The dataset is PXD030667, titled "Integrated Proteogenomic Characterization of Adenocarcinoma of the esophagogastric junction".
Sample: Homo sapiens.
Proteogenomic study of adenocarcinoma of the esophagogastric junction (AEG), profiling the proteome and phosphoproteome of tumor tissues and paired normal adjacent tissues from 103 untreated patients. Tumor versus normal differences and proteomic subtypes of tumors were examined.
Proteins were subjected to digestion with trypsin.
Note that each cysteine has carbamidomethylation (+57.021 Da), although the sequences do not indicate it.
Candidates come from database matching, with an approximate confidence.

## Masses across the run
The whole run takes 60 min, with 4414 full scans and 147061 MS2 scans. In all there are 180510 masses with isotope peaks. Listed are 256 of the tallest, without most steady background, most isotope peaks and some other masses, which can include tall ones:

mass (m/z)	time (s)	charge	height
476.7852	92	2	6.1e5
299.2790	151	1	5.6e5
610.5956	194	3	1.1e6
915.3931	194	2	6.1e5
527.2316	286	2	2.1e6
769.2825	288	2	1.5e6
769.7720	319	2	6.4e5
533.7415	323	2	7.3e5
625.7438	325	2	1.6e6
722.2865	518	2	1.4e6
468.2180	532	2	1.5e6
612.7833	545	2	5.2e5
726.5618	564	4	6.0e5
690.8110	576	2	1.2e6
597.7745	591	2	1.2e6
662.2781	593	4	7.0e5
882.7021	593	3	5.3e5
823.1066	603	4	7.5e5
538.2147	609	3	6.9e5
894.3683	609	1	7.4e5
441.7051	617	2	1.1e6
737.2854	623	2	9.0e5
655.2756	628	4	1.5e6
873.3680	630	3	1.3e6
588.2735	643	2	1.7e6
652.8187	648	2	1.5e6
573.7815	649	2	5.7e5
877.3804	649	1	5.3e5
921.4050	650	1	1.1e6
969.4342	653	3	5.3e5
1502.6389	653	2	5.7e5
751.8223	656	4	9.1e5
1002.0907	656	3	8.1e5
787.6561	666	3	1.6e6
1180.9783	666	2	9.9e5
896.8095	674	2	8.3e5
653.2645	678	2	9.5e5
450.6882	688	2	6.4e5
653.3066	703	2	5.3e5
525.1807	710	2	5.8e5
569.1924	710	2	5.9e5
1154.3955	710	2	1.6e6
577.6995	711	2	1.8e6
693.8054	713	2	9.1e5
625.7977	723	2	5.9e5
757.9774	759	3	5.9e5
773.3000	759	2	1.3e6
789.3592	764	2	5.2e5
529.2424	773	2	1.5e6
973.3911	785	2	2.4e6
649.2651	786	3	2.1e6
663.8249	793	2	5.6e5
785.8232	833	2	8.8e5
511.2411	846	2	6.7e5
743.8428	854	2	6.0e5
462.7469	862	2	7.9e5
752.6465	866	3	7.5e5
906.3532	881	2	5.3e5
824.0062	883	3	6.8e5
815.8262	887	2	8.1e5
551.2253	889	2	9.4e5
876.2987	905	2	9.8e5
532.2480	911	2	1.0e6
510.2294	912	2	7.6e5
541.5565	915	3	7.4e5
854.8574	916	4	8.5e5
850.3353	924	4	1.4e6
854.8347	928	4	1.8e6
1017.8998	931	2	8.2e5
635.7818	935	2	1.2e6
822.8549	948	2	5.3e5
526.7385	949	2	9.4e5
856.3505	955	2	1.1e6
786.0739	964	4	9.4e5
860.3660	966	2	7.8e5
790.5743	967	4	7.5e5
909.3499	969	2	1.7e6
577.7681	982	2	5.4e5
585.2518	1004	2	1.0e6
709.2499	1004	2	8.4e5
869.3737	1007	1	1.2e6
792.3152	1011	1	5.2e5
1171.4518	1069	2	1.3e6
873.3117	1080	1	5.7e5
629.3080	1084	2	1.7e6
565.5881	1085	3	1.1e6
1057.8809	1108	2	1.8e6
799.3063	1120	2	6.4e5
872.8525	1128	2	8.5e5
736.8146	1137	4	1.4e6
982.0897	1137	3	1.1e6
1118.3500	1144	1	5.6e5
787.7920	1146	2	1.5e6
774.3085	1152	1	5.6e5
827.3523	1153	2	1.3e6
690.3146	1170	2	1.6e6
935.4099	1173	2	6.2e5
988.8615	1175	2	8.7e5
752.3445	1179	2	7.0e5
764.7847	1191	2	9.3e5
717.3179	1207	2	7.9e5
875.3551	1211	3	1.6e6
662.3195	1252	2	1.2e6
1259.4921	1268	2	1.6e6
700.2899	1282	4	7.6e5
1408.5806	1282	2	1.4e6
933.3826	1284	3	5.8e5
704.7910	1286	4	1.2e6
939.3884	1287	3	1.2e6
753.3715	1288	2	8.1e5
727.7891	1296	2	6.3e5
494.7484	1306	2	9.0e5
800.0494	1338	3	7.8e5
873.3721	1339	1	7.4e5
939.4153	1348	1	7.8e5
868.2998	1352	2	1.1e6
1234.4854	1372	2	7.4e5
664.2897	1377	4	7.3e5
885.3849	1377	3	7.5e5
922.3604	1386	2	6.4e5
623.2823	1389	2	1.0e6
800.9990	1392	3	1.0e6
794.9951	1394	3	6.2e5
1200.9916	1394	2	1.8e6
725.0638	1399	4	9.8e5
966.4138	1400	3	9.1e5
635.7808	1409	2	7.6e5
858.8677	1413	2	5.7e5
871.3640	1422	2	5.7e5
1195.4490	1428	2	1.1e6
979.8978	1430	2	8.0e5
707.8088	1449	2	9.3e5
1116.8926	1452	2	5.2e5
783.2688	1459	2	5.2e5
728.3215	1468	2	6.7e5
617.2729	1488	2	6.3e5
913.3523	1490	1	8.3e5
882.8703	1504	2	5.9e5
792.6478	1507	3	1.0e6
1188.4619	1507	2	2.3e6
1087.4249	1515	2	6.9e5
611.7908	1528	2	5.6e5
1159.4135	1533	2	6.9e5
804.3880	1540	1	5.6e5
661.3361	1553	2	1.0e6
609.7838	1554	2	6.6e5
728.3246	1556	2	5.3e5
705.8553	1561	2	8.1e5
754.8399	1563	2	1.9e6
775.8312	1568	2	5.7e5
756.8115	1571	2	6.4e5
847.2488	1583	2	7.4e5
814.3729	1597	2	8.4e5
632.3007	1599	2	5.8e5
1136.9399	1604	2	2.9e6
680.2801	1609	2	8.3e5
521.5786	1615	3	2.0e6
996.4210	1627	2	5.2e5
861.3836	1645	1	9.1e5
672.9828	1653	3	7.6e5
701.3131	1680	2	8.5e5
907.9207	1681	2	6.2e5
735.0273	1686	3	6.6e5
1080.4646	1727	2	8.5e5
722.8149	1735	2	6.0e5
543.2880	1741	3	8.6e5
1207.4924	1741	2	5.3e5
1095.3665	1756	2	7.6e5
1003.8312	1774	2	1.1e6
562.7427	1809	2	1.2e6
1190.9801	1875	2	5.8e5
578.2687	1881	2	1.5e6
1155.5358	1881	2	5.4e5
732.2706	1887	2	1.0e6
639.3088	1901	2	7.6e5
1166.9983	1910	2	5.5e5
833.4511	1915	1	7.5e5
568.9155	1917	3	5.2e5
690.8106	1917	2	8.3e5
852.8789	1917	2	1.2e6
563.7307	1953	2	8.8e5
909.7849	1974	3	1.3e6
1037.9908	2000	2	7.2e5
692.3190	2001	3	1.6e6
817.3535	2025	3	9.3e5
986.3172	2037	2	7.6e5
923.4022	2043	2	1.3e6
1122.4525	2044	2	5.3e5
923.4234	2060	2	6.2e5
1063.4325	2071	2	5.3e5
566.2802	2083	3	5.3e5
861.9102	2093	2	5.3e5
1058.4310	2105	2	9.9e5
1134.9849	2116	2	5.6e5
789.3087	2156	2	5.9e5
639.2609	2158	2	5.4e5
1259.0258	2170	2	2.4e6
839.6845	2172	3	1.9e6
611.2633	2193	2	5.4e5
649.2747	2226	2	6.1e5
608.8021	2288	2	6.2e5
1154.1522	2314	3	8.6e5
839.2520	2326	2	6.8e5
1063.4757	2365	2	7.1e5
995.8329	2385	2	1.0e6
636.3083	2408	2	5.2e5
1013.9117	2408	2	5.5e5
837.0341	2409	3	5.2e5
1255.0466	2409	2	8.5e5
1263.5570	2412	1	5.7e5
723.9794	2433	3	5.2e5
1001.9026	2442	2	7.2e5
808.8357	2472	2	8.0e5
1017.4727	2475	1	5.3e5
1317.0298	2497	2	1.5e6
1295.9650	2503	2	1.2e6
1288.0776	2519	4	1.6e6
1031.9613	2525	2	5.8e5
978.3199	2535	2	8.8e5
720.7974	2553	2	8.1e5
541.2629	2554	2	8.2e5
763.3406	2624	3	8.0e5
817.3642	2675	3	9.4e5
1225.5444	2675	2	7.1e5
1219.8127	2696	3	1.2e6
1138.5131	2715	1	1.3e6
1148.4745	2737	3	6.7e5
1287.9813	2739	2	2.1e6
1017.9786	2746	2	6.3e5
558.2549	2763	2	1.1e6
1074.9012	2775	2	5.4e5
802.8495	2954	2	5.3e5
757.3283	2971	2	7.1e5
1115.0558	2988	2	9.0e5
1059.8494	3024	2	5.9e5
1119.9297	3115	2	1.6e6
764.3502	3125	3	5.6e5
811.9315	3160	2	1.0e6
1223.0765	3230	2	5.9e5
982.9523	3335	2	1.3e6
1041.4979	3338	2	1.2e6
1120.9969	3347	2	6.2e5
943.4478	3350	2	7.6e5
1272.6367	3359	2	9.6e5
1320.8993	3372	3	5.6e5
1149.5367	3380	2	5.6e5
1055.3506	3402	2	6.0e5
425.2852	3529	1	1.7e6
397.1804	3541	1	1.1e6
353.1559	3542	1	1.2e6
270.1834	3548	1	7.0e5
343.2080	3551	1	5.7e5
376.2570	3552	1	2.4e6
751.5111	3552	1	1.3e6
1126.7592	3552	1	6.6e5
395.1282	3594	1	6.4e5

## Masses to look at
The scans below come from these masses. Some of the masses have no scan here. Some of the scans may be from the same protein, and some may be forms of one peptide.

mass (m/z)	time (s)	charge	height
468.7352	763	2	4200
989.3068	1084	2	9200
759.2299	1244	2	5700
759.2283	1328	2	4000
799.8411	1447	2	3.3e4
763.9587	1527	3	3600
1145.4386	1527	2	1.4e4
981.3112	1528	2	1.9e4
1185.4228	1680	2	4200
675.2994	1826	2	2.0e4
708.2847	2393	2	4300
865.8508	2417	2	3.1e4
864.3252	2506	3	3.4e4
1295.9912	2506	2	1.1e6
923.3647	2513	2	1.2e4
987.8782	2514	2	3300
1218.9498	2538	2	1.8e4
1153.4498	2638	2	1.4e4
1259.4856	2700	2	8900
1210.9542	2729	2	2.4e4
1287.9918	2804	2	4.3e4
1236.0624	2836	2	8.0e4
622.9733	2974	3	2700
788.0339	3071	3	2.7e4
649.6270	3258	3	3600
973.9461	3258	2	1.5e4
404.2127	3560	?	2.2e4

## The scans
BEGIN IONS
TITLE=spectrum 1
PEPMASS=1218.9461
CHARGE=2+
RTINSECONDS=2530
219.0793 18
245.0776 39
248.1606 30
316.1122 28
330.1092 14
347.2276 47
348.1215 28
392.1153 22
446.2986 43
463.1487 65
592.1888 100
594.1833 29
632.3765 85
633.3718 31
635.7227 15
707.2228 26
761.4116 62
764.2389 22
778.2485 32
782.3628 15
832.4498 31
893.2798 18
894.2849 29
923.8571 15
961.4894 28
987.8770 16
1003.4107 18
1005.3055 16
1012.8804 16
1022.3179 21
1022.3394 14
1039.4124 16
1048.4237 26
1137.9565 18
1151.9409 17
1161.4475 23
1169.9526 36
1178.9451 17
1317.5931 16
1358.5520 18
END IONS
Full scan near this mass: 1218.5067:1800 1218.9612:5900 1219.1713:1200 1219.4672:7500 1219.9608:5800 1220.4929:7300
Assigned peaks: int AM(+15.99) (219.0793), b2 (245.0776), y2 (248.1606), b3 (316.1122), int EAM(+15.99)-H2O (330.1092), y3 (347.2276), int EAM(+15.99) (348.1215), y4 (446.2986), b4 (463.1487), b5 (592.1888), y5 (632.3765), b6 (707.2228), y6 (761.4116), b7 (764.2389), y7 (832.4498), b8 (893.2798), y8 (961.4894), y17 2+ (987.8770), b9 (1022.3179), y20 2+ (1161.4475), prec-H3PO4 2+ (1169.9526), y12-H3PO4 (1317.5931), y11 (1358.5520)
Top candidate: DEAM(+15.99)EDGEEGS(+79.97)DDEAEWVVTK
Estimated probability: 0.99
Competing matches: nothing close
Protein: EH domain-containing protein 2 (EHD2, Q9NZN4)

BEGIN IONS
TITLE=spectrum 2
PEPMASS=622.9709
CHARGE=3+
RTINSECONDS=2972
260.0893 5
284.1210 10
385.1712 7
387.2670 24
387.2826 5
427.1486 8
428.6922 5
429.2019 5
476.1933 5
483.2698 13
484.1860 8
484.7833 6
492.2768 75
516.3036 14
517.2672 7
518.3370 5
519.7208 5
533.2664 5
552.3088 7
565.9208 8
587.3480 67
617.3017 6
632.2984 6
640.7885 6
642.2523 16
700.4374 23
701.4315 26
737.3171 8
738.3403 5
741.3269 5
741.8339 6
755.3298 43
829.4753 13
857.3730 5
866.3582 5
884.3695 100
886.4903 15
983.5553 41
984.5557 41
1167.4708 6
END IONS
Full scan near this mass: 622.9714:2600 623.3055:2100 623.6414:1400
Assigned peaks: b3 (260.0893), int EPG (284.1210), y3 (387.2670), y9-H2O 2+ (483.2698), b5 (484.1860), y9 2+ (492.2768), b11 2+ (519.7208), y5 (587.3480), prec-NH3 3+ (617.3017), b13 2+ (640.7885), b7 (642.2523), y6 (700.4374), b8-H2O (737.3171), b8 (755.3298), y7 (829.4753), b9-H2O (866.3582), b9 (884.3695), y8 (886.4903), y9 (983.5553), y9 M+1 (984.5557), b12 (1167.4708)
Top candidate: GSDHSASLEPGELAELVR
Estimated probability: 0.99
Competing matches: nothing close
Protein: N-acetylneuraminate-9-phosphate synthase (NANS, Q9NR45)

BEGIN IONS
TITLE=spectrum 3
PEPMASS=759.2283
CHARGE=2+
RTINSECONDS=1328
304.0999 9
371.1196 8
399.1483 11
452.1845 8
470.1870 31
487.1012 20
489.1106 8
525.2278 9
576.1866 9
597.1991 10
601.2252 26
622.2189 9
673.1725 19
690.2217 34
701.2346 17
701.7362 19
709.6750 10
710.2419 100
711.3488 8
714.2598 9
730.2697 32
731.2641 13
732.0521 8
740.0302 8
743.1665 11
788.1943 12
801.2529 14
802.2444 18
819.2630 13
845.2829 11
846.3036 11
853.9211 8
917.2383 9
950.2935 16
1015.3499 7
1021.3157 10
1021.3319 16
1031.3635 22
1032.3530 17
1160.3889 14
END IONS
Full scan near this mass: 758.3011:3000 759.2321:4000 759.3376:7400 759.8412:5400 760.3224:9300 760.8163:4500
Assigned peaks: b4 (399.1483), b5 (470.1870), y4 (487.1012), b6 (601.2252), y6 (673.1725), y7-H3PO4 (690.2217), prec-H3PO4 2+ (710.2419), b7 (730.2697), y7 (788.1943), y8-H3PO4 (819.2630), b8 (845.2829), y8 (917.2383), y9-H3PO4 (950.2935), y10-H3PO4 (1021.3319), b10 (1031.3635), b11 (1160.3889)
Top candidate: GPDEAMEDGEEGS(+79.97)D
Estimated probability: 0.99
Competing matches: nothing close
Protein: EH domain-containing protein 2 (EHD2, Q9NZN4)

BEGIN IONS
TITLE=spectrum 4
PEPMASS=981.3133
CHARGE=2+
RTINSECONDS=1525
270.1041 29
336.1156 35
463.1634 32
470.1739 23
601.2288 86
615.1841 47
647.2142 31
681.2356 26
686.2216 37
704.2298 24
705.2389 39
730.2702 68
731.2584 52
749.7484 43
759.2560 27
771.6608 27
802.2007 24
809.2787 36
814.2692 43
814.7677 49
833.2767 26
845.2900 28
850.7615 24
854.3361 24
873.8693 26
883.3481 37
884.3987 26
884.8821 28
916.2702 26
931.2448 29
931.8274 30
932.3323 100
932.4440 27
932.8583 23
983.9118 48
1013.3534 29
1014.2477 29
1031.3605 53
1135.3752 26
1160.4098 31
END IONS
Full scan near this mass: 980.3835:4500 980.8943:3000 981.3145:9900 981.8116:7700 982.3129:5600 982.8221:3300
Compared with scan 3, this peptide measures about 444.17 Da heavier. Shared peaks include scan 3's b6, b7, b8, b10 and b11.
Assigned peaks: b3 (270.1041), y4 (463.1634), b6 (601.2288), y6-H3PO4 (647.2142), y7-H3PO4 (704.2298), b7 (730.2702), y7 (802.2007), y8-H3PO4 (833.2767), b8 (845.2900), y8 (931.2448), prec-H3PO4 2+ (932.3323), b10-H2O (1013.3534), b10 (1031.3605), b11 (1160.4098)
Top candidate: GPDEAMEDGEEGS(+79.97)DDEAE
Estimated probability: 0.90
Competing matches: nothing close
Protein: EH domain-containing protein 2 (EHD2, Q9NZN4)

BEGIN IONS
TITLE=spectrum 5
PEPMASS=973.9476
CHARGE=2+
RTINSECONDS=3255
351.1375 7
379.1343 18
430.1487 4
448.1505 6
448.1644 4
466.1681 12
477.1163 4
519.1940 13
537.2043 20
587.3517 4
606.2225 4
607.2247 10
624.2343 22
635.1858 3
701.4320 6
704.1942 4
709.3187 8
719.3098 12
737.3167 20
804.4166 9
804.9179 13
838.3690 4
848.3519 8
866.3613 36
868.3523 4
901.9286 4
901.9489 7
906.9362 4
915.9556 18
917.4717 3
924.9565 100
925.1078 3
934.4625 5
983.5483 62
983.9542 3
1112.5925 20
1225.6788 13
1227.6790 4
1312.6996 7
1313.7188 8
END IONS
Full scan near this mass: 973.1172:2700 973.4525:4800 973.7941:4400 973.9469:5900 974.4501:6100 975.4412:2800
Assigned peaks: b4-H3PO4 (379.1343), b5-H3PO4 (466.1681), b4 (477.1163), b6-H3PO4 (537.2043), y5 (587.3517), b12 2+ (624.2343), b6 (635.1858), b7-H2O (704.1942), b8-H3PO4 (737.3167), y15 2+ (804.4166), y15 2+ M+1 (804.9179), b9-H3PO4 (866.3613), prec-H3PO4 2+ (924.9565), y9 (983.5483), y10 (1112.5925), y11 (1225.6788), y12 (1312.6996)
Top candidate: GS(+79.97)DHSASLEPGELAELVR
Estimated probability: 0.95
Competing matches: nothing close
Protein: N-acetylneuraminate-9-phosphate synthase (NANS, Q9NR45)

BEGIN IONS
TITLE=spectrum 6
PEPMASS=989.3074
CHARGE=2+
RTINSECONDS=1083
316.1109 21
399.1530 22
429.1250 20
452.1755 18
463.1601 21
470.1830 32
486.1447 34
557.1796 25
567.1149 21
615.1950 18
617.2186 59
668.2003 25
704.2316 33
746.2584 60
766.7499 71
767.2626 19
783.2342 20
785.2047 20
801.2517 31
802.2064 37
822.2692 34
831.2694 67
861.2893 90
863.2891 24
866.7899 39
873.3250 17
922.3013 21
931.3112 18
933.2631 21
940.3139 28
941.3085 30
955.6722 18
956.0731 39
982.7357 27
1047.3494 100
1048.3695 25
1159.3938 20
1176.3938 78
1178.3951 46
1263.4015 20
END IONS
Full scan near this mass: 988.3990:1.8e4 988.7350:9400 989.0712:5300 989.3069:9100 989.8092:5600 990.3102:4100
Against scan 4, this peptide measures about 15.99 Da heavier. Shared peaks include that scan's y4 and y7. Moved by the same mass: that scan's b6 to 617.2186, b7 to 746.2584, b8 to 861.2893, b10 to 1047.3494, b11 to 1176.3938.
Assigned peaks: int DEA (316.1109), b4 (399.1530), b5-H2O (452.1755), y4 (463.1601), b5 (470.1830), b6 (617.2186), y7-H3PO4 (704.2316), b7 (746.2584), y7 (802.2064), b8 (861.2893), prec-H3PO4 2+ (940.3139), b10 (1047.3494), b11 (1176.3938), y12-H3PO4 (1263.4015)
Top candidate: GPDEAM(+15.99)EDGEEGS(+79.97)DDEAE
Estimated probability: 0.90
Competing matches: nothing close
Protein: EH domain-containing protein 2 (EHD2, Q9NZN4)

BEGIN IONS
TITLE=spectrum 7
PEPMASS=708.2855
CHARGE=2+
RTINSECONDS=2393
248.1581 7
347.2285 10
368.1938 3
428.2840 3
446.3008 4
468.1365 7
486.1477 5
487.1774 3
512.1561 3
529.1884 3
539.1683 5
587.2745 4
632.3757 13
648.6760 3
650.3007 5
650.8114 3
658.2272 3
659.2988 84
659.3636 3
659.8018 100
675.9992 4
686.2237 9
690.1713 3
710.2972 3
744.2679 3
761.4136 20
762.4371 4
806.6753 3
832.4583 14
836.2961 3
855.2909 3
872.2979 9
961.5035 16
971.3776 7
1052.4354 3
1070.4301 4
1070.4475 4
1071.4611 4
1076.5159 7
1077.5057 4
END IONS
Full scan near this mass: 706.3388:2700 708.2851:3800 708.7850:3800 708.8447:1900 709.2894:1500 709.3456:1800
Relative to scan 1, this peptide measures about 1021.32 Da lighter. Recurring here: scan 1's y2, y3, y4, y5, y6, y7 and y8.
Assigned peaks: y2 (248.1581), y3 (347.2285), y4-H2O (428.2840), y4 (446.3008), b5-H3PO4 (486.1477), y10-H2O 2+ (587.2745), y5 (632.3757), prec-H3PO4 2+ (659.2988), prec-H3PO4 2+ M+1 (659.8018), b7-H3PO4 (686.2237), y6 (761.4136), y7 (832.4583), b8-H3PO4 (872.2979), y8 (961.5035), b9-H3PO4 (971.3776), b10-H3PO4 (1070.4475), y9 (1076.5159)
Top candidate: GS(+79.97)DDEAEWVVTK
Estimated probability: 0.99
Competing matches: nothing close
Protein: EH domain-containing protein 2 (EHD2, Q9NZN4)

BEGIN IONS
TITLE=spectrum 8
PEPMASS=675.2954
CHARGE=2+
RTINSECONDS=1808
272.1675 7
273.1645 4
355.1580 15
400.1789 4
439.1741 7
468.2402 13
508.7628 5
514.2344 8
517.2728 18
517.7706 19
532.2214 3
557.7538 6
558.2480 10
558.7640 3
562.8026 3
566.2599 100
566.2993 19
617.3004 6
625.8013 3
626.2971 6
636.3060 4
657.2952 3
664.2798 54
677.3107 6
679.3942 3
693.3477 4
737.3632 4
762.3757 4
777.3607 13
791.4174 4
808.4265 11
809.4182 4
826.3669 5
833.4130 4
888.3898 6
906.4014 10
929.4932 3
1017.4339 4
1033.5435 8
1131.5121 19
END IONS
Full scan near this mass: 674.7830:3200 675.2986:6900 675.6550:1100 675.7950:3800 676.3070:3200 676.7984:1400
Assigned peaks: y2 (272.1675), int PQE (355.1580), int PQEL (468.2402), y9-H3PO4 2+ (517.2728), y9-H3PO4 2+ M+1 (517.7706), y9 2+ (566.2599), y5-H3PO4 (566.2993), y5 (664.2798), int PQELPQ (693.3477), y6 (777.3607), y7-H3PO4 (808.4265), y7-H2O (888.3898), y7 (906.4014), y8-NH3 (1017.4339), y9-H3PO4 (1033.5435), y9 (1131.5121)
Top candidate: SMPQELPQS(+79.97)PR
Estimated probability: 0.99
Competing matches: nothing close
Protein: Ubiquitin carboxyl-terminal hydrolase MINDY-1 (MINDY1, Q8N5J2)

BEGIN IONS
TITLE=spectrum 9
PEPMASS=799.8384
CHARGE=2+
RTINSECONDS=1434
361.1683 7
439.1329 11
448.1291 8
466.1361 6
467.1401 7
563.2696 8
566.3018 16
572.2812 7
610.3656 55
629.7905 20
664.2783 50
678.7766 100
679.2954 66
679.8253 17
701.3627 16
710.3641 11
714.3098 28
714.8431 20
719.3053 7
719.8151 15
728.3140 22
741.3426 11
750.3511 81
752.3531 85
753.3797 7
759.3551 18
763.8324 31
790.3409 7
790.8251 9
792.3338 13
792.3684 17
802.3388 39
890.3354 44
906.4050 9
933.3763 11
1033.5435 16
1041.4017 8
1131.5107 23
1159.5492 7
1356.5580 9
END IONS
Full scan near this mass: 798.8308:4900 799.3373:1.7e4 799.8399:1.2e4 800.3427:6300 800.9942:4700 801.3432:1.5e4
Assigned peaks: b4-H2O (448.1291), b4 (466.1361), y5-H3PO4 (566.3018), y5 (664.2783), y6-H2O (759.3551), y7 (906.4050), b8 (933.3763), y9-H3PO4 (1033.5435), y9 (1131.5107)
Top candidate: ACSM(+15.99)PQELPQS(+79.97)PR isolated at M+2
Estimated probability: 0.70
Competing matches: nothing close
Protein: Ubiquitin carboxyl-terminal hydrolase MINDY-1 (MINDY1, Q8N5J2), if the peptide is right

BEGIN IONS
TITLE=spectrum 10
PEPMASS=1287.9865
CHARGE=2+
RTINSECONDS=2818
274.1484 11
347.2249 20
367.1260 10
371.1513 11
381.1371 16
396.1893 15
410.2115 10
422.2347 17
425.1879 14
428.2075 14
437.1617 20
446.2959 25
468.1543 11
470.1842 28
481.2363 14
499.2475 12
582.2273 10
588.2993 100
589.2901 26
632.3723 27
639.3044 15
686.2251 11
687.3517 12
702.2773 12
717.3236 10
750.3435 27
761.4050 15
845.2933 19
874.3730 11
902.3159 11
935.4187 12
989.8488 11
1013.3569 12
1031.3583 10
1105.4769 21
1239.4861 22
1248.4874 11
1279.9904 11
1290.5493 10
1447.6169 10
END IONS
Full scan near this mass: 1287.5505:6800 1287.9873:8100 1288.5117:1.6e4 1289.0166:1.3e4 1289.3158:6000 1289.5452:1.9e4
Relative to scan 3, the neutral mass is about 1057.52 Da heavier. The peaks in common include that scan's b5, b8 and b10.
Assigned peaks: y3 (347.2249), b4-H2O (381.1371), y4 (446.2959), b5 (470.1842), y5 (632.3723), y6 (761.4050), b8 (845.2933), y16-H3PO4 2+ (874.3730), b9 (902.3159), b10-H2O (1013.3569), b10 (1031.3583)
Top candidate: GPDEAMEDGEEGS(+79.97)DDEAEWVVTK
Estimated probability: 0.90
Competing matches: nothing close
Protein: EH domain-containing protein 2 (EHD2, Q9NZN4)

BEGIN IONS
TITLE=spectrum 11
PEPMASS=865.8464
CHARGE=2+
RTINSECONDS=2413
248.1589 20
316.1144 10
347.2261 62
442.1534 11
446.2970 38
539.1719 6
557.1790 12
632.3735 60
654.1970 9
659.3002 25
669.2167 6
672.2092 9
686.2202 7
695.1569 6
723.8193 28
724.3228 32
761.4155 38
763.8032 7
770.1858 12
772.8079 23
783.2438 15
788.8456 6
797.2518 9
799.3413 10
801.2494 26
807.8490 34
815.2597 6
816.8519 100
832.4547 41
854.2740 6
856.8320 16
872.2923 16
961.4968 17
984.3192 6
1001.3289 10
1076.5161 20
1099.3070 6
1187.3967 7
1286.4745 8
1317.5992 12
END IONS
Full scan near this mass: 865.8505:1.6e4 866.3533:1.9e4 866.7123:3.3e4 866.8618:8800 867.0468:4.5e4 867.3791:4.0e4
Against scan 7, this peptide measures about 315.12 Da heavier. Recurring here: scan 7's y2, y3, y4, y5, y6, y7, y8 and y9.
Assigned peaks: y2 (248.1589), b3 (316.1144), y3 (347.2261), b5-H3PO4 (442.1534), y4 (446.2970), b6-H3PO4 (557.1790), y5 (632.3735), y12-H3PO4 2+ (659.3002), b7-H3PO4 (672.2092), y13-H3PO4 2+ (723.8193), y13-H3PO4 2+ M+1 (724.3228), y6 (761.4155), y13-H2O 2+ (763.8032), b7 (770.1858), y13 2+ (772.8079), b8-H3PO4 (801.2494), prec-H3PO4 2+ (816.8519), y7 (832.4547), prec-H2O 2+ (856.8320), b9-H3PO4 (872.2923), y8 (961.4968), b10-H3PO4 (1001.3289), y9 (1076.5161), b10 (1099.3070), b11-H3PO4 (1187.3967), b12-H3PO4 (1286.4745), y12-H3PO4 (1317.5992)
Top candidate: GEEGS(+79.97)DDEAEWVVTK
Estimated probability: 0.99
Competing matches: nothing close
Protein: EH domain-containing protein 2 (EHD2, Q9NZN4)

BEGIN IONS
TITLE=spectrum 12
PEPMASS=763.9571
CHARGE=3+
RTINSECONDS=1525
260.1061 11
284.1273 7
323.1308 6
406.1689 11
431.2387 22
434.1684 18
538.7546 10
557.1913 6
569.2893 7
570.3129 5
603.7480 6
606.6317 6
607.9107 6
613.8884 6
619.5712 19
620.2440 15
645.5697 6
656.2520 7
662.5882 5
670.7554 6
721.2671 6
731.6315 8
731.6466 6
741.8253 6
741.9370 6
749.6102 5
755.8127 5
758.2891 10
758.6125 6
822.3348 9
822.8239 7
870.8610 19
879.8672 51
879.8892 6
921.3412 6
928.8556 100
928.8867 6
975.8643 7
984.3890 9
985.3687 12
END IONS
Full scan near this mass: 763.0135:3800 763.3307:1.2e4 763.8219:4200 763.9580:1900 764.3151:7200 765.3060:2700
Assigned peaks: int MQ (260.1061), y4 (431.2387), b4 (434.1684), prec-NH3 3+ (758.2891), y14 2+ (822.8239), y16-H3PO4 2+ (879.8672), y16 2+ (928.8556), y17-NH3 2+ (984.3890)
Top candidate: SSMQPDNSSDS(+79.97)DYDLHGAQR
Estimated probability: 0.25
Competing matches: SSMQPDNSS(+79.97)DSDYDLHGAQR - 0.20; SSMQPDNS(+79.97)SDSDYDLHGAQR - 0.10
Protein: T-cell surface glycoprotein CD5 (CD5, P06127), if the peptide is right

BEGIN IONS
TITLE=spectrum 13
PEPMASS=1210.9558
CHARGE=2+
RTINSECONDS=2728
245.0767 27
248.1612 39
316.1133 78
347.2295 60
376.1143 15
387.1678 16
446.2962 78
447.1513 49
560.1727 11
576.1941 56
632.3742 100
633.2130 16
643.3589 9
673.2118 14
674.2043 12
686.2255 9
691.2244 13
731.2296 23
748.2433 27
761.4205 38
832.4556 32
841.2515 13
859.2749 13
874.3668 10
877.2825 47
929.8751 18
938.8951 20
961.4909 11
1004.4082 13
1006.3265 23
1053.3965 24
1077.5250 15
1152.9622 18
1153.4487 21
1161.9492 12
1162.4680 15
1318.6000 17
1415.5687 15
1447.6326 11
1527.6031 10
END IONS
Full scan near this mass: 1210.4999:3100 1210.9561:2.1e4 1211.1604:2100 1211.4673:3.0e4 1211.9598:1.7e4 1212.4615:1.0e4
Compared with scan 1, the neutral mass is about 15.98 Da lighter. The peaks in common include scan 1's b3, y2, y3, y4, y5, y6, y7 and y8. Moved by the same mass, divided by the ion's charge: that scan's b5 to 576.1941, b7 to 748.2433, b8 to 877.2825, b9 to 1006.3265, y20 2+ to 1153.4487.
Assigned peaks: b2 (245.0767), y2 (248.1612), b3 (316.1133), y3 (347.2295), int MED (376.1143), int AEW (387.1678), y4 (446.2962), b4 (447.1513), b5 (576.1941), y5 (632.3742), b6-H2O (673.2118), b6 (691.2244), b7 (748.2433), y6 (761.4205), y7 (832.4556), b8-H2O (859.2749), y16-H3PO4 2+ (874.3668), b8 (877.2825), y17-H3PO4 2+ (938.8951), y8 (961.4909), y18-H3PO4 2+ (1004.4082), b9 (1006.3265), y18 2+ (1053.3965), y20 2+ (1153.4487), prec-H3PO4 2+ (1161.9492), y12 (1415.5687), y13-NH3 (1527.6031)
Top candidate: DEAMEDGEEGS(+79.97)DDEAEWVVTK
Estimated probability: 0.99
Competing matches: nothing close
Protein: EH domain-containing protein 2 (EHD2, Q9NZN4)

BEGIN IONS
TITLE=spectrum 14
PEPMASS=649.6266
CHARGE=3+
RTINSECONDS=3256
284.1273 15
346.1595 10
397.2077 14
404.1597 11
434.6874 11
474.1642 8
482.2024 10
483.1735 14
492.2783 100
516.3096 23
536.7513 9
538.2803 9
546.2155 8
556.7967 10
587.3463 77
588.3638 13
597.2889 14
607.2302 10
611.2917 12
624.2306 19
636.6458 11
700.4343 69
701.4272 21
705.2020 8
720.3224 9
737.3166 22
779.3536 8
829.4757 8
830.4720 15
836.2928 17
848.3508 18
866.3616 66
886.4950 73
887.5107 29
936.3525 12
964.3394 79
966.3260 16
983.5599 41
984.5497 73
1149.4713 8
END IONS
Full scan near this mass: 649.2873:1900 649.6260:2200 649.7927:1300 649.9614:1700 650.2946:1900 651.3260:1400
Assigned peaks: int LEPG (397.2077), y9 2+ (492.2783), y4 (516.3096), y10 2+ (556.7967), y5 (587.3463), int PGELAE (597.2889), b12 2+ (624.2306), y6 (700.4343), b8-H3PO4 (737.3166), y7 (829.4757), b9-H3PO4 (866.3616), y8 (886.4950), b9 (964.3394), y9 (983.5599), b12-H3PO4 (1149.4713)
Top candidate: GSDHS(+79.97)ASLEPGELAELVR
Estimated probability: 0.35
Competing matches: GS(+79.97)DHSASLEPGELAELVR - 0.30; GSDHSAS(+79.97)LEPGELAELVR - 0.25
Protein: N-acetylneuraminate-9-phosphate synthase (NANS, Q9NR45)

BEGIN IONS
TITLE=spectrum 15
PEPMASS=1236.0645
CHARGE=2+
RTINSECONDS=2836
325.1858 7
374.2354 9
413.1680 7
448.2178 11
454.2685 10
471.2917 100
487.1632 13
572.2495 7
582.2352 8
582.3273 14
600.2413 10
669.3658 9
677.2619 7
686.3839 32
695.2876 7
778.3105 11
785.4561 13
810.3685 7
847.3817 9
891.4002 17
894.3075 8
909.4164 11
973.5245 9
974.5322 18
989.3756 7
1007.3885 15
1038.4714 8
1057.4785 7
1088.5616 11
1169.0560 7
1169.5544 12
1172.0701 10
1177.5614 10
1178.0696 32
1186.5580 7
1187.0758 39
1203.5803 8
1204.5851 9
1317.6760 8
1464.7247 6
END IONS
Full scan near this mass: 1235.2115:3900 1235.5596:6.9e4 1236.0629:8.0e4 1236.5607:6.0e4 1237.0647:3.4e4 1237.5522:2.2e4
Assigned peaks: int PNL (325.1858), y3 (374.2354), y4-NH3 (454.2685), y4 (471.2917), y5-NH3 (582.3273), y6-NH3 (669.3658), y6 (686.3839), y7 (785.4561), b7 (894.3075), y9 (973.5245), y9 M+1 (974.5322), b8-H2O (989.3756), b8 (1007.3885), y10 (1088.5616), prec-H3PO4 2+ (1186.5580), y11 (1203.5803), y11 M+1 (1204.5851)
Top candidate: KY(+79.97)SSCSTIFLDDSTVSQPNLK isolated at M+1
Estimated probability: 0.90
Competing matches: nothing close
Protein: Cyclin-Y (CCNY, Q8ND76)

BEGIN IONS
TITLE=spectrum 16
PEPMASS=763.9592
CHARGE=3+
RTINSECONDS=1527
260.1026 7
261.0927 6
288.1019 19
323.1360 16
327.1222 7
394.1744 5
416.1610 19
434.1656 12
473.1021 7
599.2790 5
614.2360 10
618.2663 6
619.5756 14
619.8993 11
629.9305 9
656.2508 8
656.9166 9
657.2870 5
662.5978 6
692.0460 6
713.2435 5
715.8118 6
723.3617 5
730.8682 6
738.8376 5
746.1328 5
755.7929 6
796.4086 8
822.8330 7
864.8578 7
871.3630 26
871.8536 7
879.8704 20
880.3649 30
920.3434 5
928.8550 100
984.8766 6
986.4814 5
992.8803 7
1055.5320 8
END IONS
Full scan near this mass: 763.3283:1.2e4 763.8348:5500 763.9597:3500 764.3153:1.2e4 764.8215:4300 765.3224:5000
Assigned peaks: b3-H2O (288.1019), b4-H2O (416.1610), b4 (434.1656), y7 (796.4086), y14 2+ (822.8330), y16-H3PO4 2+ (879.8704), y16-H3PO4 2+ M+1 (880.3649), y16-NH3 2+ (920.3434), y16 2+ (928.8550), y17 2+ (992.8803)
Top candidate: SSMQPDNSSDS(+79.97)DYDLHGAQR
Estimated probability: 0.25
Competing matches: SSMQPDNSS(+79.97)DSDYDLHGAQR - 0.20; SSMQPDNS(+79.97)SDSDYDLHGAQR - 0.15
Protein: T-cell surface glycoprotein CD5 (CD5, P06127), if the peptide is right

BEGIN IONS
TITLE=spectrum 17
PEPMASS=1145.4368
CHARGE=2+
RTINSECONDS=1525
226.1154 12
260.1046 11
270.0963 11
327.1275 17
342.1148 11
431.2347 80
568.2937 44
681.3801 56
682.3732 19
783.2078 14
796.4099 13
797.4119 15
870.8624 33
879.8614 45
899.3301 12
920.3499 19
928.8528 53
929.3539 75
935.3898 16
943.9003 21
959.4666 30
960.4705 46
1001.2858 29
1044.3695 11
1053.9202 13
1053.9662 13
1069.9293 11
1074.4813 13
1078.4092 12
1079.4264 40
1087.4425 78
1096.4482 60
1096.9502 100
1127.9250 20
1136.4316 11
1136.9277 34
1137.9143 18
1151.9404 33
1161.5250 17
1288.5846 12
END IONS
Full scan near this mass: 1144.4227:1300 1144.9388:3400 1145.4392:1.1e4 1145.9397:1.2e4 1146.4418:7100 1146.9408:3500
Assigned peaks: int MQ (260.1046), int PDN (327.1275), y4 (431.2347), y5 (568.2937), y6 (681.3801), y7 (796.4099), y16-H3PO4 2+ (879.8614), y16-NH3 2+ (920.3499), y16 2+ (928.8528), y16 2+ M+1 (929.3539), y17-H3PO4 2+ (943.9003), y8 (959.4666), prec-H3PO4 2+ (1096.4482), prec-H3PO4 2+ M+1 (1096.9502), prec-H2O 2+ (1136.4316), prec-NH3 2+ (1136.9277), y10 (1161.5250)
Top candidate: SSMQPDNSS(+79.97)DSDYDLHGAQR
Estimated probability: 0.65
Competing matches: SSMQPDNS(+79.97)SDSDYDLHGAQR - 0.20
Protein: T-cell surface glycoprotein CD5 (CD5, P06127)

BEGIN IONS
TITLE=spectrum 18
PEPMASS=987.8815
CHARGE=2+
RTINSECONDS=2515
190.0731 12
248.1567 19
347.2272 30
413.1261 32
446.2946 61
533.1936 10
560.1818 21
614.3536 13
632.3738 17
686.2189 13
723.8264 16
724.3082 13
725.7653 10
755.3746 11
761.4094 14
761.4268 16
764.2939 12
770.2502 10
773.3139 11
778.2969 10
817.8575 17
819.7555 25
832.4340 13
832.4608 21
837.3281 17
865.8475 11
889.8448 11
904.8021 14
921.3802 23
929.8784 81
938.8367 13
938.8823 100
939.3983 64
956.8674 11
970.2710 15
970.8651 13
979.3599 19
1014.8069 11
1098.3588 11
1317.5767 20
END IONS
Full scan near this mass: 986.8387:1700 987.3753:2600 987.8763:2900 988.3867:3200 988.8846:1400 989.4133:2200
Compared with scan 11, the neutral mass is about 244.07 Da heavier. Recurring here: scan 11's y2, y3, y4, y5 and y7. Shifted by that mass: scan 11's b3 to 560.1818 (b5 here).
Assigned peaks: y2 (248.1567), y3 (347.2272), b4-H2O (413.1261), y4 (446.2946), b5 (560.1818), y5 (632.3738), b7-H3PO4 (686.2189), y13-H3PO4 2+ (723.8264), y13-NH3 2+ (764.2939), y7 (832.4608), y14 2+ (837.3281), y15 2+ (865.8475), prec-H3PO4 2+ (938.8823), prec-NH3 2+ (979.3599), y12-H3PO4 (1317.5767)
Top candidate: EDGEEGS(+79.97)DDEAEWVVTK
Estimated probability: 0.99
Competing matches: nothing close
Protein: EH domain-containing protein 2 (EHD2, Q9NZN4)

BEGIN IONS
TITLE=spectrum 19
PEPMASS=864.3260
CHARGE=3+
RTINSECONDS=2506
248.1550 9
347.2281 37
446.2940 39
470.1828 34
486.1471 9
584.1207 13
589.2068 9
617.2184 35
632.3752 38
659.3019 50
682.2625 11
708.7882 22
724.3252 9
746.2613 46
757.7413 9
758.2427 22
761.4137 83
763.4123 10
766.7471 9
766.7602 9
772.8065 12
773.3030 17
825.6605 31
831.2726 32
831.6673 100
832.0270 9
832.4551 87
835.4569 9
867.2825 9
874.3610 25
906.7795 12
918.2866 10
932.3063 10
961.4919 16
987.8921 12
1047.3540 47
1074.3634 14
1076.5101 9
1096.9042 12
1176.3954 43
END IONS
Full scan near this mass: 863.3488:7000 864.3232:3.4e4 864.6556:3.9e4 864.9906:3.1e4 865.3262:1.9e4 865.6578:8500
Relative to scan 10, the neutral mass is about 16.00 Da heavier. The peaks in common include that scan's b5, y3, y4, y5 and y6. Moved by the same mass: that scan's b10 to 1047.3540.
Assigned peaks: y2 (248.1550), y3 (347.2281), y4 (446.2940), b5 (470.1828), b6 (617.2184), y5 (632.3752), y12-H3PO4 2+ (659.3019), b7-CH4SO (682.2625), b7 (746.2613), y6 (761.4137), y13 2+ (772.8065), y13 2+ M+1 (773.3030), prec-H3PO4 3+ (831.6673), y7 (832.4551), y16-H3PO4 2+ (874.3610), y8 (961.4919), b10 (1047.3540), y9 (1076.5101), y19 2+ (1096.9042), b11 (1176.3954)
Top candidate: GPDEAM(+15.99)EDGEEGS(+79.97)DDEAEWVVTK
Estimated probability: 0.99
Competing matches: nothing close
Protein: EH domain-containing protein 2 (EHD2, Q9NZN4)

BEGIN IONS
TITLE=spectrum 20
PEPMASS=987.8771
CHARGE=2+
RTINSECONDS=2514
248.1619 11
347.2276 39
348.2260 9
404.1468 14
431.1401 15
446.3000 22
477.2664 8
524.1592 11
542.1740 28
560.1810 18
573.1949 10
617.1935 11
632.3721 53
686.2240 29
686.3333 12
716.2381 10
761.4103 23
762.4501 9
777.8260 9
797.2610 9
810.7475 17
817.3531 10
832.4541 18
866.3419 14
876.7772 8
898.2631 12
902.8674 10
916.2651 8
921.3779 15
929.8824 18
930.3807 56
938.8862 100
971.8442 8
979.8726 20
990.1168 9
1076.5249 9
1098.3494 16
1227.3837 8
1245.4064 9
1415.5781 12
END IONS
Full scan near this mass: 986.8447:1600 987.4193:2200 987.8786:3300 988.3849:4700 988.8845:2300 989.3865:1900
The same precursor as scan 18 and at about the same time. Shared peaks include that scan's b5, y2, y3, y4, y5 and y7.
Assigned peaks: y2 (248.1619), y3 (347.2276), b4 (431.1401), y4 (446.3000), b5-H2O (542.1740), b5 (560.1810), b6 (617.1935), y5 (632.3721), b7-H3PO4 (686.2240), y6 (761.4103), y7 (832.4541), b9-H3PO4 (916.2651), prec-H3PO4 2+ (938.8862), y9 (1076.5249), b12-H3PO4 (1245.4064), y12 (1415.5781)
Top candidate: EDGEEGS(+79.97)DDEAEWVVTK
Estimated probability: 0.99
Competing matches: nothing close
Protein: EH domain-containing protein 2 (EHD2, Q9NZN4)

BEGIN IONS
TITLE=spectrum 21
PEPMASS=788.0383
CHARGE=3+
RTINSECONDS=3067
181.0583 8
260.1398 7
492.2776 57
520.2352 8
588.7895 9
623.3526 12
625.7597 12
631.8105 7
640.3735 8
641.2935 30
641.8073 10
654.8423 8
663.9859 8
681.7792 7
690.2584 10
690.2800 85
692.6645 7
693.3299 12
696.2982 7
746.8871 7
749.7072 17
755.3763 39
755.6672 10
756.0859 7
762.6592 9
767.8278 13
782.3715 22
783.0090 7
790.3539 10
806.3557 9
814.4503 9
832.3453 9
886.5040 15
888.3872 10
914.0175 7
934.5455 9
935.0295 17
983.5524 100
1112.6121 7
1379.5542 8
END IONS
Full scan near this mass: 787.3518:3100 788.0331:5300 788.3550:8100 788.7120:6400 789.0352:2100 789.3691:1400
Assigned peaks: y9 2+ (492.2776), b10-H3PO4 2+ (520.2352), b11 2+ (625.7597), b12-H3PO4 2+ (641.2935), b12-NH3 2+ (681.7792), b12 2+ (690.2800), prec-H3PO4 3+ (755.3763), prec-NH3 3+ (782.3715), y8 (886.5040), b16 2+ (888.3872), y9 (983.5524), y10 (1112.6121), b12 (1379.5542)
Top candidate: T(+79.97)WKGSDHSASLEPGELAELVR
Estimated probability: 0.30
Competing matches: TWKGS(+79.97)DHSASLEPGELAELVR - 0.25; TWKGSDHS(+79.97)ASLEPGELAELVR - 0.20; TWKGSDHSAS(+79.97)LEPGELAELVR - 0.15
Protein: N-acetylneuraminate-9-phosphate synthase (NANS, Q9NR45)

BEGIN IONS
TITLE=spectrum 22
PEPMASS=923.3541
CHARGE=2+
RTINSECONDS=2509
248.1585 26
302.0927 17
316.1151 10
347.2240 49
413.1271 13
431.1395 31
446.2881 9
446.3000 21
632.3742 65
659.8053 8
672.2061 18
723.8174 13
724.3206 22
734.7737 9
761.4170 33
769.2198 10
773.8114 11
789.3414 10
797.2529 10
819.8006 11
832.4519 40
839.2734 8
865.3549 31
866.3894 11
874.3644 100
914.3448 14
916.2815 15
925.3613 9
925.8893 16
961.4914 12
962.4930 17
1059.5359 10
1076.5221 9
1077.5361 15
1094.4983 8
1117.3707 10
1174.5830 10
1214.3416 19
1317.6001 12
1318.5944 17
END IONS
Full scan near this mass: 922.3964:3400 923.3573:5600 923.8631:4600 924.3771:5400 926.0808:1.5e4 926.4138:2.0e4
Against scan 11, the neutral mass is about 115.02 Da heavier. Recurring here: scan 11's y2, y3, y4, y5, y6, y7, y8 and y9. Moved by the same mass: that scan's b3 to 431.1395 (b4 here), b10 to 1214.3416 (b11 here).
Assigned peaks: y2 (248.1585), b3 (302.0927), int GEE (316.1151), y3 (347.2240), b4-H2O (413.1271), b4 (431.1395), y4 (446.3000), y5 (632.3742), b7-H3PO4 (672.2061), y13-H3PO4 2+ (723.8174), y13-H3PO4 2+ M+1 (724.3206), y6 (761.4170), y7 (832.4519), prec-H3PO4 2+ (874.3644), prec-H2O 2+ (914.3448), b9-H3PO4 (916.2815), y8 (961.4914), y9 (1076.5221), b11 (1214.3416), y12-H3PO4 (1317.6001), y12-H3PO4 M+1 (1318.5944)
Top candidate: DGEEGS(+79.97)DDEAEWVVTK
Estimated probability: 0.99
Competing matches: nothing close
Protein: EH domain-containing protein 2 (EHD2, Q9NZN4)

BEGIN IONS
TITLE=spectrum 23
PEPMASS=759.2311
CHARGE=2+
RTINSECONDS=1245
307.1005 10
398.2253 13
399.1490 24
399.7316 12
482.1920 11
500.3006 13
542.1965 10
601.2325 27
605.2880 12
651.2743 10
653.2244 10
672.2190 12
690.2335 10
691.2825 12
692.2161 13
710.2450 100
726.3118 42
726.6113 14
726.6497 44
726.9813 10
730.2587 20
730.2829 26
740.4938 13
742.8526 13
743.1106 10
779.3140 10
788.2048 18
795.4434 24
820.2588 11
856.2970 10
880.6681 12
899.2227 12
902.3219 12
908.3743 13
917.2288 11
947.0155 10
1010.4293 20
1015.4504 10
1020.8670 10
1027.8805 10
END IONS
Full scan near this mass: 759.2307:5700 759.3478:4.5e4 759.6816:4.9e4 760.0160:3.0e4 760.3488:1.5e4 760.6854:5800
The same precursor as scan 3. Shared peaks include scan 3's b4, b6, b7, y7 and y8.
Assigned peaks: b4 (399.1490), b6 (601.2325), y7-H3PO4 (690.2335), prec-H3PO4 2+ (710.2450), b7 (730.2829), y7 (788.2048), y8-H2O (899.2227), b9 (902.3219), y8 (917.2288)
Top candidate: GPDEAMEDGEEGS(+79.97)D
Estimated probability: 0.60
Competing matches: nothing close
Protein: EH domain-containing protein 2 (EHD2, Q9NZN4), if the peptide is right

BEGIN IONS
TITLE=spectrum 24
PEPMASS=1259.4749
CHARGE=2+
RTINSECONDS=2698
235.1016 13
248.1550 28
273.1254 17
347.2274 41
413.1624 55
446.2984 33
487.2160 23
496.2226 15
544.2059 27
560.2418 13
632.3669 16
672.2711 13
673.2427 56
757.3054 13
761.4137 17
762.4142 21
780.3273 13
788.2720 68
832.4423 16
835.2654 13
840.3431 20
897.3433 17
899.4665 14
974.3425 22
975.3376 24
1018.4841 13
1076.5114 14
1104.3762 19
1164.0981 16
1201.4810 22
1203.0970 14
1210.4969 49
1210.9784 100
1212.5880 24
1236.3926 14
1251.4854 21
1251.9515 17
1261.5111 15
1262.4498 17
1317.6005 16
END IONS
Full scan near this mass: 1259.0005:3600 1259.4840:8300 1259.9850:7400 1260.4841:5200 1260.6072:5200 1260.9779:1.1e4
Compared with scan 10, the neutral mass is about 57.02 Da lighter. Shared peaks include scan 10's y3, y4, y5 and y6. Shifted by that mass: that scan's b5 to 413.1624 (b4 here), b8 to 788.2720 (b7 here), b10 to 974.3425 (b9 here).
Assigned peaks: y2 (248.1550), y3 (347.2274), b4 (413.1624), y4 (446.2984), b5 (544.2059), y5 (632.3669), b6 (673.2427), y6 (761.4137), b7 (788.2720), y7 (832.4423), b9 (974.3425), b9 M+1 (975.3376), y9 (1076.5114), prec-H3PO4 2+ (1210.4969), y12-H3PO4 (1317.6005)
Top candidate: PDEAMEDGEEGS(+79.97)DDEAEWVVTK
Estimated probability: 0.99
Competing matches: nothing close
Protein: EH domain-containing protein 2 (EHD2, Q9NZN4)

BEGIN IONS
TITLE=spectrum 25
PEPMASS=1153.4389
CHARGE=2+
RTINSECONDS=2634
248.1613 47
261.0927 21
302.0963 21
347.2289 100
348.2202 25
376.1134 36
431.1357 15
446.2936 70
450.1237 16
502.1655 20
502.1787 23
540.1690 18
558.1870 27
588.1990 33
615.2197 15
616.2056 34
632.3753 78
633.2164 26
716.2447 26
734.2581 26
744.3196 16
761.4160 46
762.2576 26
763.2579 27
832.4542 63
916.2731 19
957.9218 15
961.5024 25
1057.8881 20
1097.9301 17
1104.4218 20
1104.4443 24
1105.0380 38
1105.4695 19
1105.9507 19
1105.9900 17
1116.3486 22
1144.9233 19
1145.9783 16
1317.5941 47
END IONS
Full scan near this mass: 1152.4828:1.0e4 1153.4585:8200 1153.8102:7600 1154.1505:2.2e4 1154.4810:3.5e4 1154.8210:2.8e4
Compared with scan 13, the neutral mass is about 115.03 Da lighter. Shared peaks include scan 13's y2, y3, y4, y5, y6, y7 and y8. Moved by the same mass: scan 13's b7 to 633.2164 (b6 here), b8 to 762.2576 (b7 here).
Assigned peaks: y2 (248.1613), int EDG (302.0963), y3 (347.2289), int MED (376.1134), y4 (446.2936), b5-H2O (558.1870), y5 (632.3753), b6 (633.2164), y6 (761.4160), b7 (762.2576), y7 (832.4542), y8 (961.5024), prec-H3PO4 2+ (1104.4443), prec-NH3 2+ (1144.9233), y12-H3PO4 (1317.5941)
Top candidate: EAMEDGEEGS(+79.97)DDEAEWVVTK
Estimated probability: 0.99
Competing matches: nothing close
Protein: EH domain-containing protein 2 (EHD2, Q9NZN4)

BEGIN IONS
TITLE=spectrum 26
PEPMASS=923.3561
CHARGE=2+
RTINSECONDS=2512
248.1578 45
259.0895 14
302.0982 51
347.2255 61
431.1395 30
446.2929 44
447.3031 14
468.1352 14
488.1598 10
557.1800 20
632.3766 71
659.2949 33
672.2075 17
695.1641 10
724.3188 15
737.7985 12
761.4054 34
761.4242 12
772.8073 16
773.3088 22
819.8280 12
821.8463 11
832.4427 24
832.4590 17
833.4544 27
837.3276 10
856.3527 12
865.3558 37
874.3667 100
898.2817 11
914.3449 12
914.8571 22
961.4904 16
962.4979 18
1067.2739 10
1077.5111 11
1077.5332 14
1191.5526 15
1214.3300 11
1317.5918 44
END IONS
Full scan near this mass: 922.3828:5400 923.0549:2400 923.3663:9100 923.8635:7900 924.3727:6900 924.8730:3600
The same precursor as scan 22 and at about the same time. Shared peaks include scan 22's b11, y2, y3, y4, y5, y6, y7 and y8.
Assigned peaks: y2 (248.1578), int EE (259.0895), b3 (302.0982), y3 (347.2255), b4 (431.1395), y4 (446.2929), b5 (488.1598), b6-H3PO4 (557.1800), y5 (632.3766), y12-H3PO4 2+ (659.2949), b7-H3PO4 (672.2075), y6 (761.4242), y13 2+ (772.8073), y13 2+ M+1 (773.3088), y7 (832.4590), y14 2+ (837.3276), prec-H3PO4 2+ (874.3667), prec-H2O 2+ (914.3449), prec-NH3 2+ (914.8571), y8 (961.4904), y8 M+1 (962.4979), b10-H2O (1067.2739), y10 (1191.5526), b11 (1214.3300), y12-H3PO4 (1317.5918)
Top candidate: DGEEGS(+79.97)DDEAEWVVTK
Estimated probability: 0.99
Competing matches: nothing close
Protein: EH domain-containing protein 2 (EHD2, Q9NZN4)

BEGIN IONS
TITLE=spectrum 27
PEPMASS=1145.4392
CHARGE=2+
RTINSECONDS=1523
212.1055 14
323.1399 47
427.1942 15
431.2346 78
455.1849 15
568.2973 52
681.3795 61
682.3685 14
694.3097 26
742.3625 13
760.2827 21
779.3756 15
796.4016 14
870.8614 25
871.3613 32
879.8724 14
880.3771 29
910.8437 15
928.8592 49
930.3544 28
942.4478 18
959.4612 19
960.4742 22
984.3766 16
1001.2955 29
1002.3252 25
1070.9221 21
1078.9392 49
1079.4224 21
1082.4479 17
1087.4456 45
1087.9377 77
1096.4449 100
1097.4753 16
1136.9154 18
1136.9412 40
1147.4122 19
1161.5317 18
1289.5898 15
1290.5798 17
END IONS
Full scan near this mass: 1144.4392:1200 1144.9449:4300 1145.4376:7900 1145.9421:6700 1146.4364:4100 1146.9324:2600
Assigned peaks: y4 (431.2346), int QPDN (455.1849), y5 (568.2973), y6 (681.3795), b7 (760.2827), y7-NH3 (779.3756), y7 (796.4016), y16-H3PO4 2+ (879.8724), y16 2+ (928.8592), y8-NH3 (942.4478), y8 (959.4612), y17-NH3 2+ (984.3766), prec-H3PO4 2+ (1096.4449), prec-NH3 2+ (1136.9154), y10 (1161.5317)
Top candidate: SSMQPDNSS(+79.97)DSDYDLHGAQR
Estimated probability: 0.70
Competing matches: SSMQPDNS(+79.97)SDSDYDLHGAQR - 0.15
Protein: T-cell surface glycoprotein CD5 (CD5, P06127)

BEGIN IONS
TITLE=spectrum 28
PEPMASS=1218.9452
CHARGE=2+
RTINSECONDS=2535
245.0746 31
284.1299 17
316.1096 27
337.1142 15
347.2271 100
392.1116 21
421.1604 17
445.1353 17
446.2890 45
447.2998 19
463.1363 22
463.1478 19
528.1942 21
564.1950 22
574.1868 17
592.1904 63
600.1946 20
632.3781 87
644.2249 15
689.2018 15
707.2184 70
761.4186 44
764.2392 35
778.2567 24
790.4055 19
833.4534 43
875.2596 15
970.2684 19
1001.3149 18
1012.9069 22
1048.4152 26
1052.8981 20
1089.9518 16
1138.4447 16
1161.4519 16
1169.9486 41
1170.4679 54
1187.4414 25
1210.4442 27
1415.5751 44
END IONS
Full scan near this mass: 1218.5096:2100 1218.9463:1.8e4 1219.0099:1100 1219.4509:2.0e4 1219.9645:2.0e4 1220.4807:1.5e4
Same precursor as scan 1 and at about the same time. The peaks in common include scan 1's b5, b6, b7, y3, y4, y5, y6 and y20 2+.
Assigned peaks: b2 (245.0746), b3 (316.1096), y3 (347.2271), int M(+15.99)ED (392.1116), b4-H2O (445.1353), y4 (446.2890), b4 (463.1478), b5-CH4SO (528.1942), a5 (564.1950), b5-H2O (574.1868), b5 (592.1904), y5 (632.3781), b6-H2O (689.2018), b6 (707.2184), y6 (761.4186), b7 (764.2392), b8-H2O (875.2596), y18-NH3 2+ (1052.8981), y20 2+ (1161.4519), prec-H3PO4 2+ (1169.9486), prec-NH3 2+ (1210.4442), y12 (1415.5751)
Top candidate: DEAM(+15.99)EDGEEGS(+79.97)DDEAEWVVTK
Estimated probability: 0.99
Competing matches: nothing close
Protein: EH domain-containing protein 2 (EHD2, Q9NZN4)

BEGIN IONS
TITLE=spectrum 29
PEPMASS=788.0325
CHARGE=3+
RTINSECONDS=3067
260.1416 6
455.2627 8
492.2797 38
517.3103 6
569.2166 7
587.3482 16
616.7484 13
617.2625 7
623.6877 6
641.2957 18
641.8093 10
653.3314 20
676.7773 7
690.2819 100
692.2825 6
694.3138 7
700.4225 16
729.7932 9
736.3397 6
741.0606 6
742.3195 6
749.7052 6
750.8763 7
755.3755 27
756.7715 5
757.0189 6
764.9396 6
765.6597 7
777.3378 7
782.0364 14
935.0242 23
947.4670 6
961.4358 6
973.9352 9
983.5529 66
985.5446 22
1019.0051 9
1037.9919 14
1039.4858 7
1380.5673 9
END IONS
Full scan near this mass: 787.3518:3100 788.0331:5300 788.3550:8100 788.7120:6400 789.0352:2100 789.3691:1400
Assigned peaks: a2 (260.1416), y9 2+ (492.2797), b10 2+ (569.2166), y5 (587.3482), b11-H2O 2+ (616.7484), b11-NH3 2+ (617.2625), b12-H3PO4 2+ (641.2957), b12 2+ (690.2819), y6 (700.4225), b13-H2O 2+ (729.7932), prec-H3PO4 3+ (755.3755), prec-H2O 3+ (782.0364), y18 2+ (973.9352), y9 (983.5529), y19 2+ (1037.9919)
Top candidate: TWKGSDHS(+79.97)ASLEPGELAELVR
Estimated probability: 0.30
Competing matches: TWKGS(+79.97)DHSASLEPGELAELVR - 0.30; TWKGSDHSAS(+79.97)LEPGELAELVR - 0.30
Protein: N-acetylneuraminate-9-phosphate synthase (NANS, Q9NR45)

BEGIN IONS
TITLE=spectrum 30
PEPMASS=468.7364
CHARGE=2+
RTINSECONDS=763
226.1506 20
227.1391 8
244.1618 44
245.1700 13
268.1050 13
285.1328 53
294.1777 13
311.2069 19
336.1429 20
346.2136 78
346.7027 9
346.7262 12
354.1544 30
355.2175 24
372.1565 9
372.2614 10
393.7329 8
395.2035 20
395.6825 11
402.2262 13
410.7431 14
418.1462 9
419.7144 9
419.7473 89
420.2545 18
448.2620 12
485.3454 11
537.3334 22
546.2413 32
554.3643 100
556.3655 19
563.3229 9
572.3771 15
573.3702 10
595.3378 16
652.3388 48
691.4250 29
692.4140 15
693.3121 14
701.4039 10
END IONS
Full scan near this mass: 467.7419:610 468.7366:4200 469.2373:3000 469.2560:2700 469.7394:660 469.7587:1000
Assigned peaks: y2-NH3 (227.1391), y2 (244.1618), b2 (285.1328), y6-H3PO4 2+ (346.2136), b6-H3PO4 2+ (346.7027), b3-H3PO4 (354.1544), y3 (372.2614), y6 2+ (395.2035), b6 2+ (395.6825), int HS(+79.97)L (418.1462), prec-H3PO4 2+ (419.7473), y4 (485.3454), int HS(+79.97)LK (546.2413), y5-H3PO4 (554.3643), b5-H3PO4 (595.3378), y5 (652.3388), y6-H3PO4 (691.4250), b5 (693.3121)
Top candidate: FHS(+79.97)LKPK
Estimated probability: 0.99
Competing matches: nothing close
Protein: EH domain-containing protein 2 (EHD2, Q9NZN4) (or a close relative)

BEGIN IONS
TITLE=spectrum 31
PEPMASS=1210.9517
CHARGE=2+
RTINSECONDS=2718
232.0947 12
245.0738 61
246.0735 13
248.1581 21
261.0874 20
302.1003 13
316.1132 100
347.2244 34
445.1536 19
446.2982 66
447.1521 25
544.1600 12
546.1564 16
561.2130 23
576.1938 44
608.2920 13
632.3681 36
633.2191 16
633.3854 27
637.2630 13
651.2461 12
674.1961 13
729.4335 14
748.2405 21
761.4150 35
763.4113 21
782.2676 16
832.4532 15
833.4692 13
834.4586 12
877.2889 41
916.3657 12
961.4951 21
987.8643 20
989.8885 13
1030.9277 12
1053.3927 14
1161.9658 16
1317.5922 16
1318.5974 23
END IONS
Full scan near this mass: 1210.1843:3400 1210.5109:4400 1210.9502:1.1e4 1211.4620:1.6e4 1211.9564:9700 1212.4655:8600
The same precursor as scan 13 and at about the same time. Recurring here: scan 13's y2, y3, y4, y5, y6, y7, y8 and y18 2+.
Assigned peaks: b2 (245.0738), y2 (248.1581), int ME (261.0874), b3 (316.1132), y3 (347.2244), int DEAE (445.1536), y4 (446.2982), b4 (447.1521), b5 (576.1938), y5 (632.3681), b7 (748.2405), y6 (761.4150), y7 (832.4532), b8 (877.2889), y8 (961.4951), y17 2+ (987.8643), y18 2+ (1053.3927), prec-H3PO4 2+ (1161.9658), y12-H3PO4 (1317.5922), y12-H3PO4 M+1 (1318.5974)
Top candidate: DEAMEDGEEGS(+79.97)DDEAEWVVTK
Estimated probability: 0.99
Competing matches: nothing close
Protein: EH domain-containing protein 2 (EHD2, Q9NZN4)

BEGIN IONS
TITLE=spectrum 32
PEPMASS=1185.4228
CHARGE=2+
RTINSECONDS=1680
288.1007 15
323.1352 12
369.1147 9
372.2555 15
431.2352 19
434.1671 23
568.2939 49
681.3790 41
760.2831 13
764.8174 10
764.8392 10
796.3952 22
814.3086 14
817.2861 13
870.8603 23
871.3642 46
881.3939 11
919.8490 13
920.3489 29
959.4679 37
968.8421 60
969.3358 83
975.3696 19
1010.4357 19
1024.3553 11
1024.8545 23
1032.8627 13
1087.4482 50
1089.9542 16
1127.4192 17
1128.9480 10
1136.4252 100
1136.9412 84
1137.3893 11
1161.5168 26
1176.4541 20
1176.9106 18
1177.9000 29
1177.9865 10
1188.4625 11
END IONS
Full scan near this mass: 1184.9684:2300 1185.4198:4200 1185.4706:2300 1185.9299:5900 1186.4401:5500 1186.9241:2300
Assigned peaks: b3-H2O (288.1007), y4 (431.2352), b4 (434.1671), y5 (568.2939), y6 (681.3790), b7 (760.2831), y7 (796.3952), y16-H3PO4 2+ (919.8490), y8 (959.4679), y16 2+ (968.8421), y16 2+ M+1 (969.3358), y17-NH3 2+ (1024.3553), y17-NH3 2+ M+1 (1024.8545), y17 2+ (1032.8627), prec-H3PO4 2+ (1136.4252), y10 (1161.5168), prec-NH3 2+ (1176.9106)
Top candidate: SSMQPDNS(+79.97)S(+79.97)DSDYDLHGAQR
Estimated probability: 0.80
Competing matches: SSMQPDNSS(+79.97)DS(+79.97)DYDLHGAQR - 0.05
Protein: T-cell surface glycoprotein CD5 (CD5, P06127)

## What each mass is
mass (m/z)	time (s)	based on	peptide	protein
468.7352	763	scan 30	FHS(+79.97)LKPK	EHD2 (or a close relative)
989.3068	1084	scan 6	GPDEAM(+15.99)EDGEEGS(+79.97)DDEAE	EHD2
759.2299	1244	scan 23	GPDEAMEDGEEGS(+79.97)D (uncertain)	EHD2, if the peptide is right
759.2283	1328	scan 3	GPDEAMEDGEEGS(+79.97)D	EHD2
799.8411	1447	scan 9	ACSM(+15.99)PQELPQS(+79.97)PR isolated at M+2 (uncertain)	MINDY1, if the peptide is right
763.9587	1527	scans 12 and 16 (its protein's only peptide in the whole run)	SSMQPDNSSDS(+79.97)DYDLHGAQR (only a guess)	CD5, if the peptide is right (rests on one peptide)
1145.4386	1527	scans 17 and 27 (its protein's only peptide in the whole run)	SSMQPDNSS(+79.97)DSDYDLHGAQR (site uncertain)	CD5 (rests on one peptide)
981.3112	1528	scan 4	GPDEAMEDGEEGS(+79.97)DDEAE	EHD2
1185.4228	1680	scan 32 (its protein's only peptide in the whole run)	SSMQPDNS(+79.97)S(+79.97)DSDYDLHGAQR (site uncertain)	CD5 (rests on one peptide)
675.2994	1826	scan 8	SMPQELPQS(+79.97)PR	MINDY1
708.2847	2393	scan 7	GS(+79.97)DDEAEWVVTK	EHD2
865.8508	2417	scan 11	GEEGS(+79.97)DDEAEWVVTK	EHD2
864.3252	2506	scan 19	GPDEAM(+15.99)EDGEEGS(+79.97)DDEAEWVVTK	EHD2
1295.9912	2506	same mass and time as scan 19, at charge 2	GPDEAM(+15.99)EDGEEGS(+79.97)DDEAEWVVTK	EHD2
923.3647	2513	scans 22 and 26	DGEEGS(+79.97)DDEAEWVVTK	EHD2
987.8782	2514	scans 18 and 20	EDGEEGS(+79.97)DDEAEWVVTK	EHD2
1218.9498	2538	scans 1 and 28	DEAM(+15.99)EDGEEGS(+79.97)DDEAEWVVTK	EHD2
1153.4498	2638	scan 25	EAMEDGEEGS(+79.97)DDEAEWVVTK	EHD2
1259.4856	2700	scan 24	PDEAMEDGEEGS(+79.97)DDEAEWVVTK	EHD2
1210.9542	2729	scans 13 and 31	DEAMEDGEEGS(+79.97)DDEAEWVVTK	EHD2
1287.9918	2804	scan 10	GPDEAMEDGEEGS(+79.97)DDEAEWVVTK	EHD2
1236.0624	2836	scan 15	KY(+79.97)SSCSTIFLDDSTVSQPNLK isolated at M+1	CCNY
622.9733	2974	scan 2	GSDHSASLEPGELAELVR	NANS
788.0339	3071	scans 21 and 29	TWKGSDHS(+79.97)ASLEPGELAELVR (site uncertain)	NANS
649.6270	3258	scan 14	GSDHS(+79.97)ASLEPGELAELVR (site uncertain)	NANS
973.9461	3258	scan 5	GS(+79.97)DHSASLEPGELAELVR	NANS
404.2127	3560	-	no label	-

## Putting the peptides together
- Scans 1, 3, 4, 6, 7, 10, 11, 13, 18, 19, 20, 22, 24, 25, 26, 28, 30 and 31: 11 peptides of EH domain-containing protein 2 (EHD2, Q9NZN4). These scans cover residues 371-377 and 426-448 of its 543 residues. 1 of the peptides could also come from a close relative. Scan 23 may belong here too.
- Scans 2, 5, 14, 21 and 29: 2 peptides of N-acetylneuraminate-9-phosphate synthase (NANS, Q9NR45). These scans cover residues 244-264 of its 359 residues.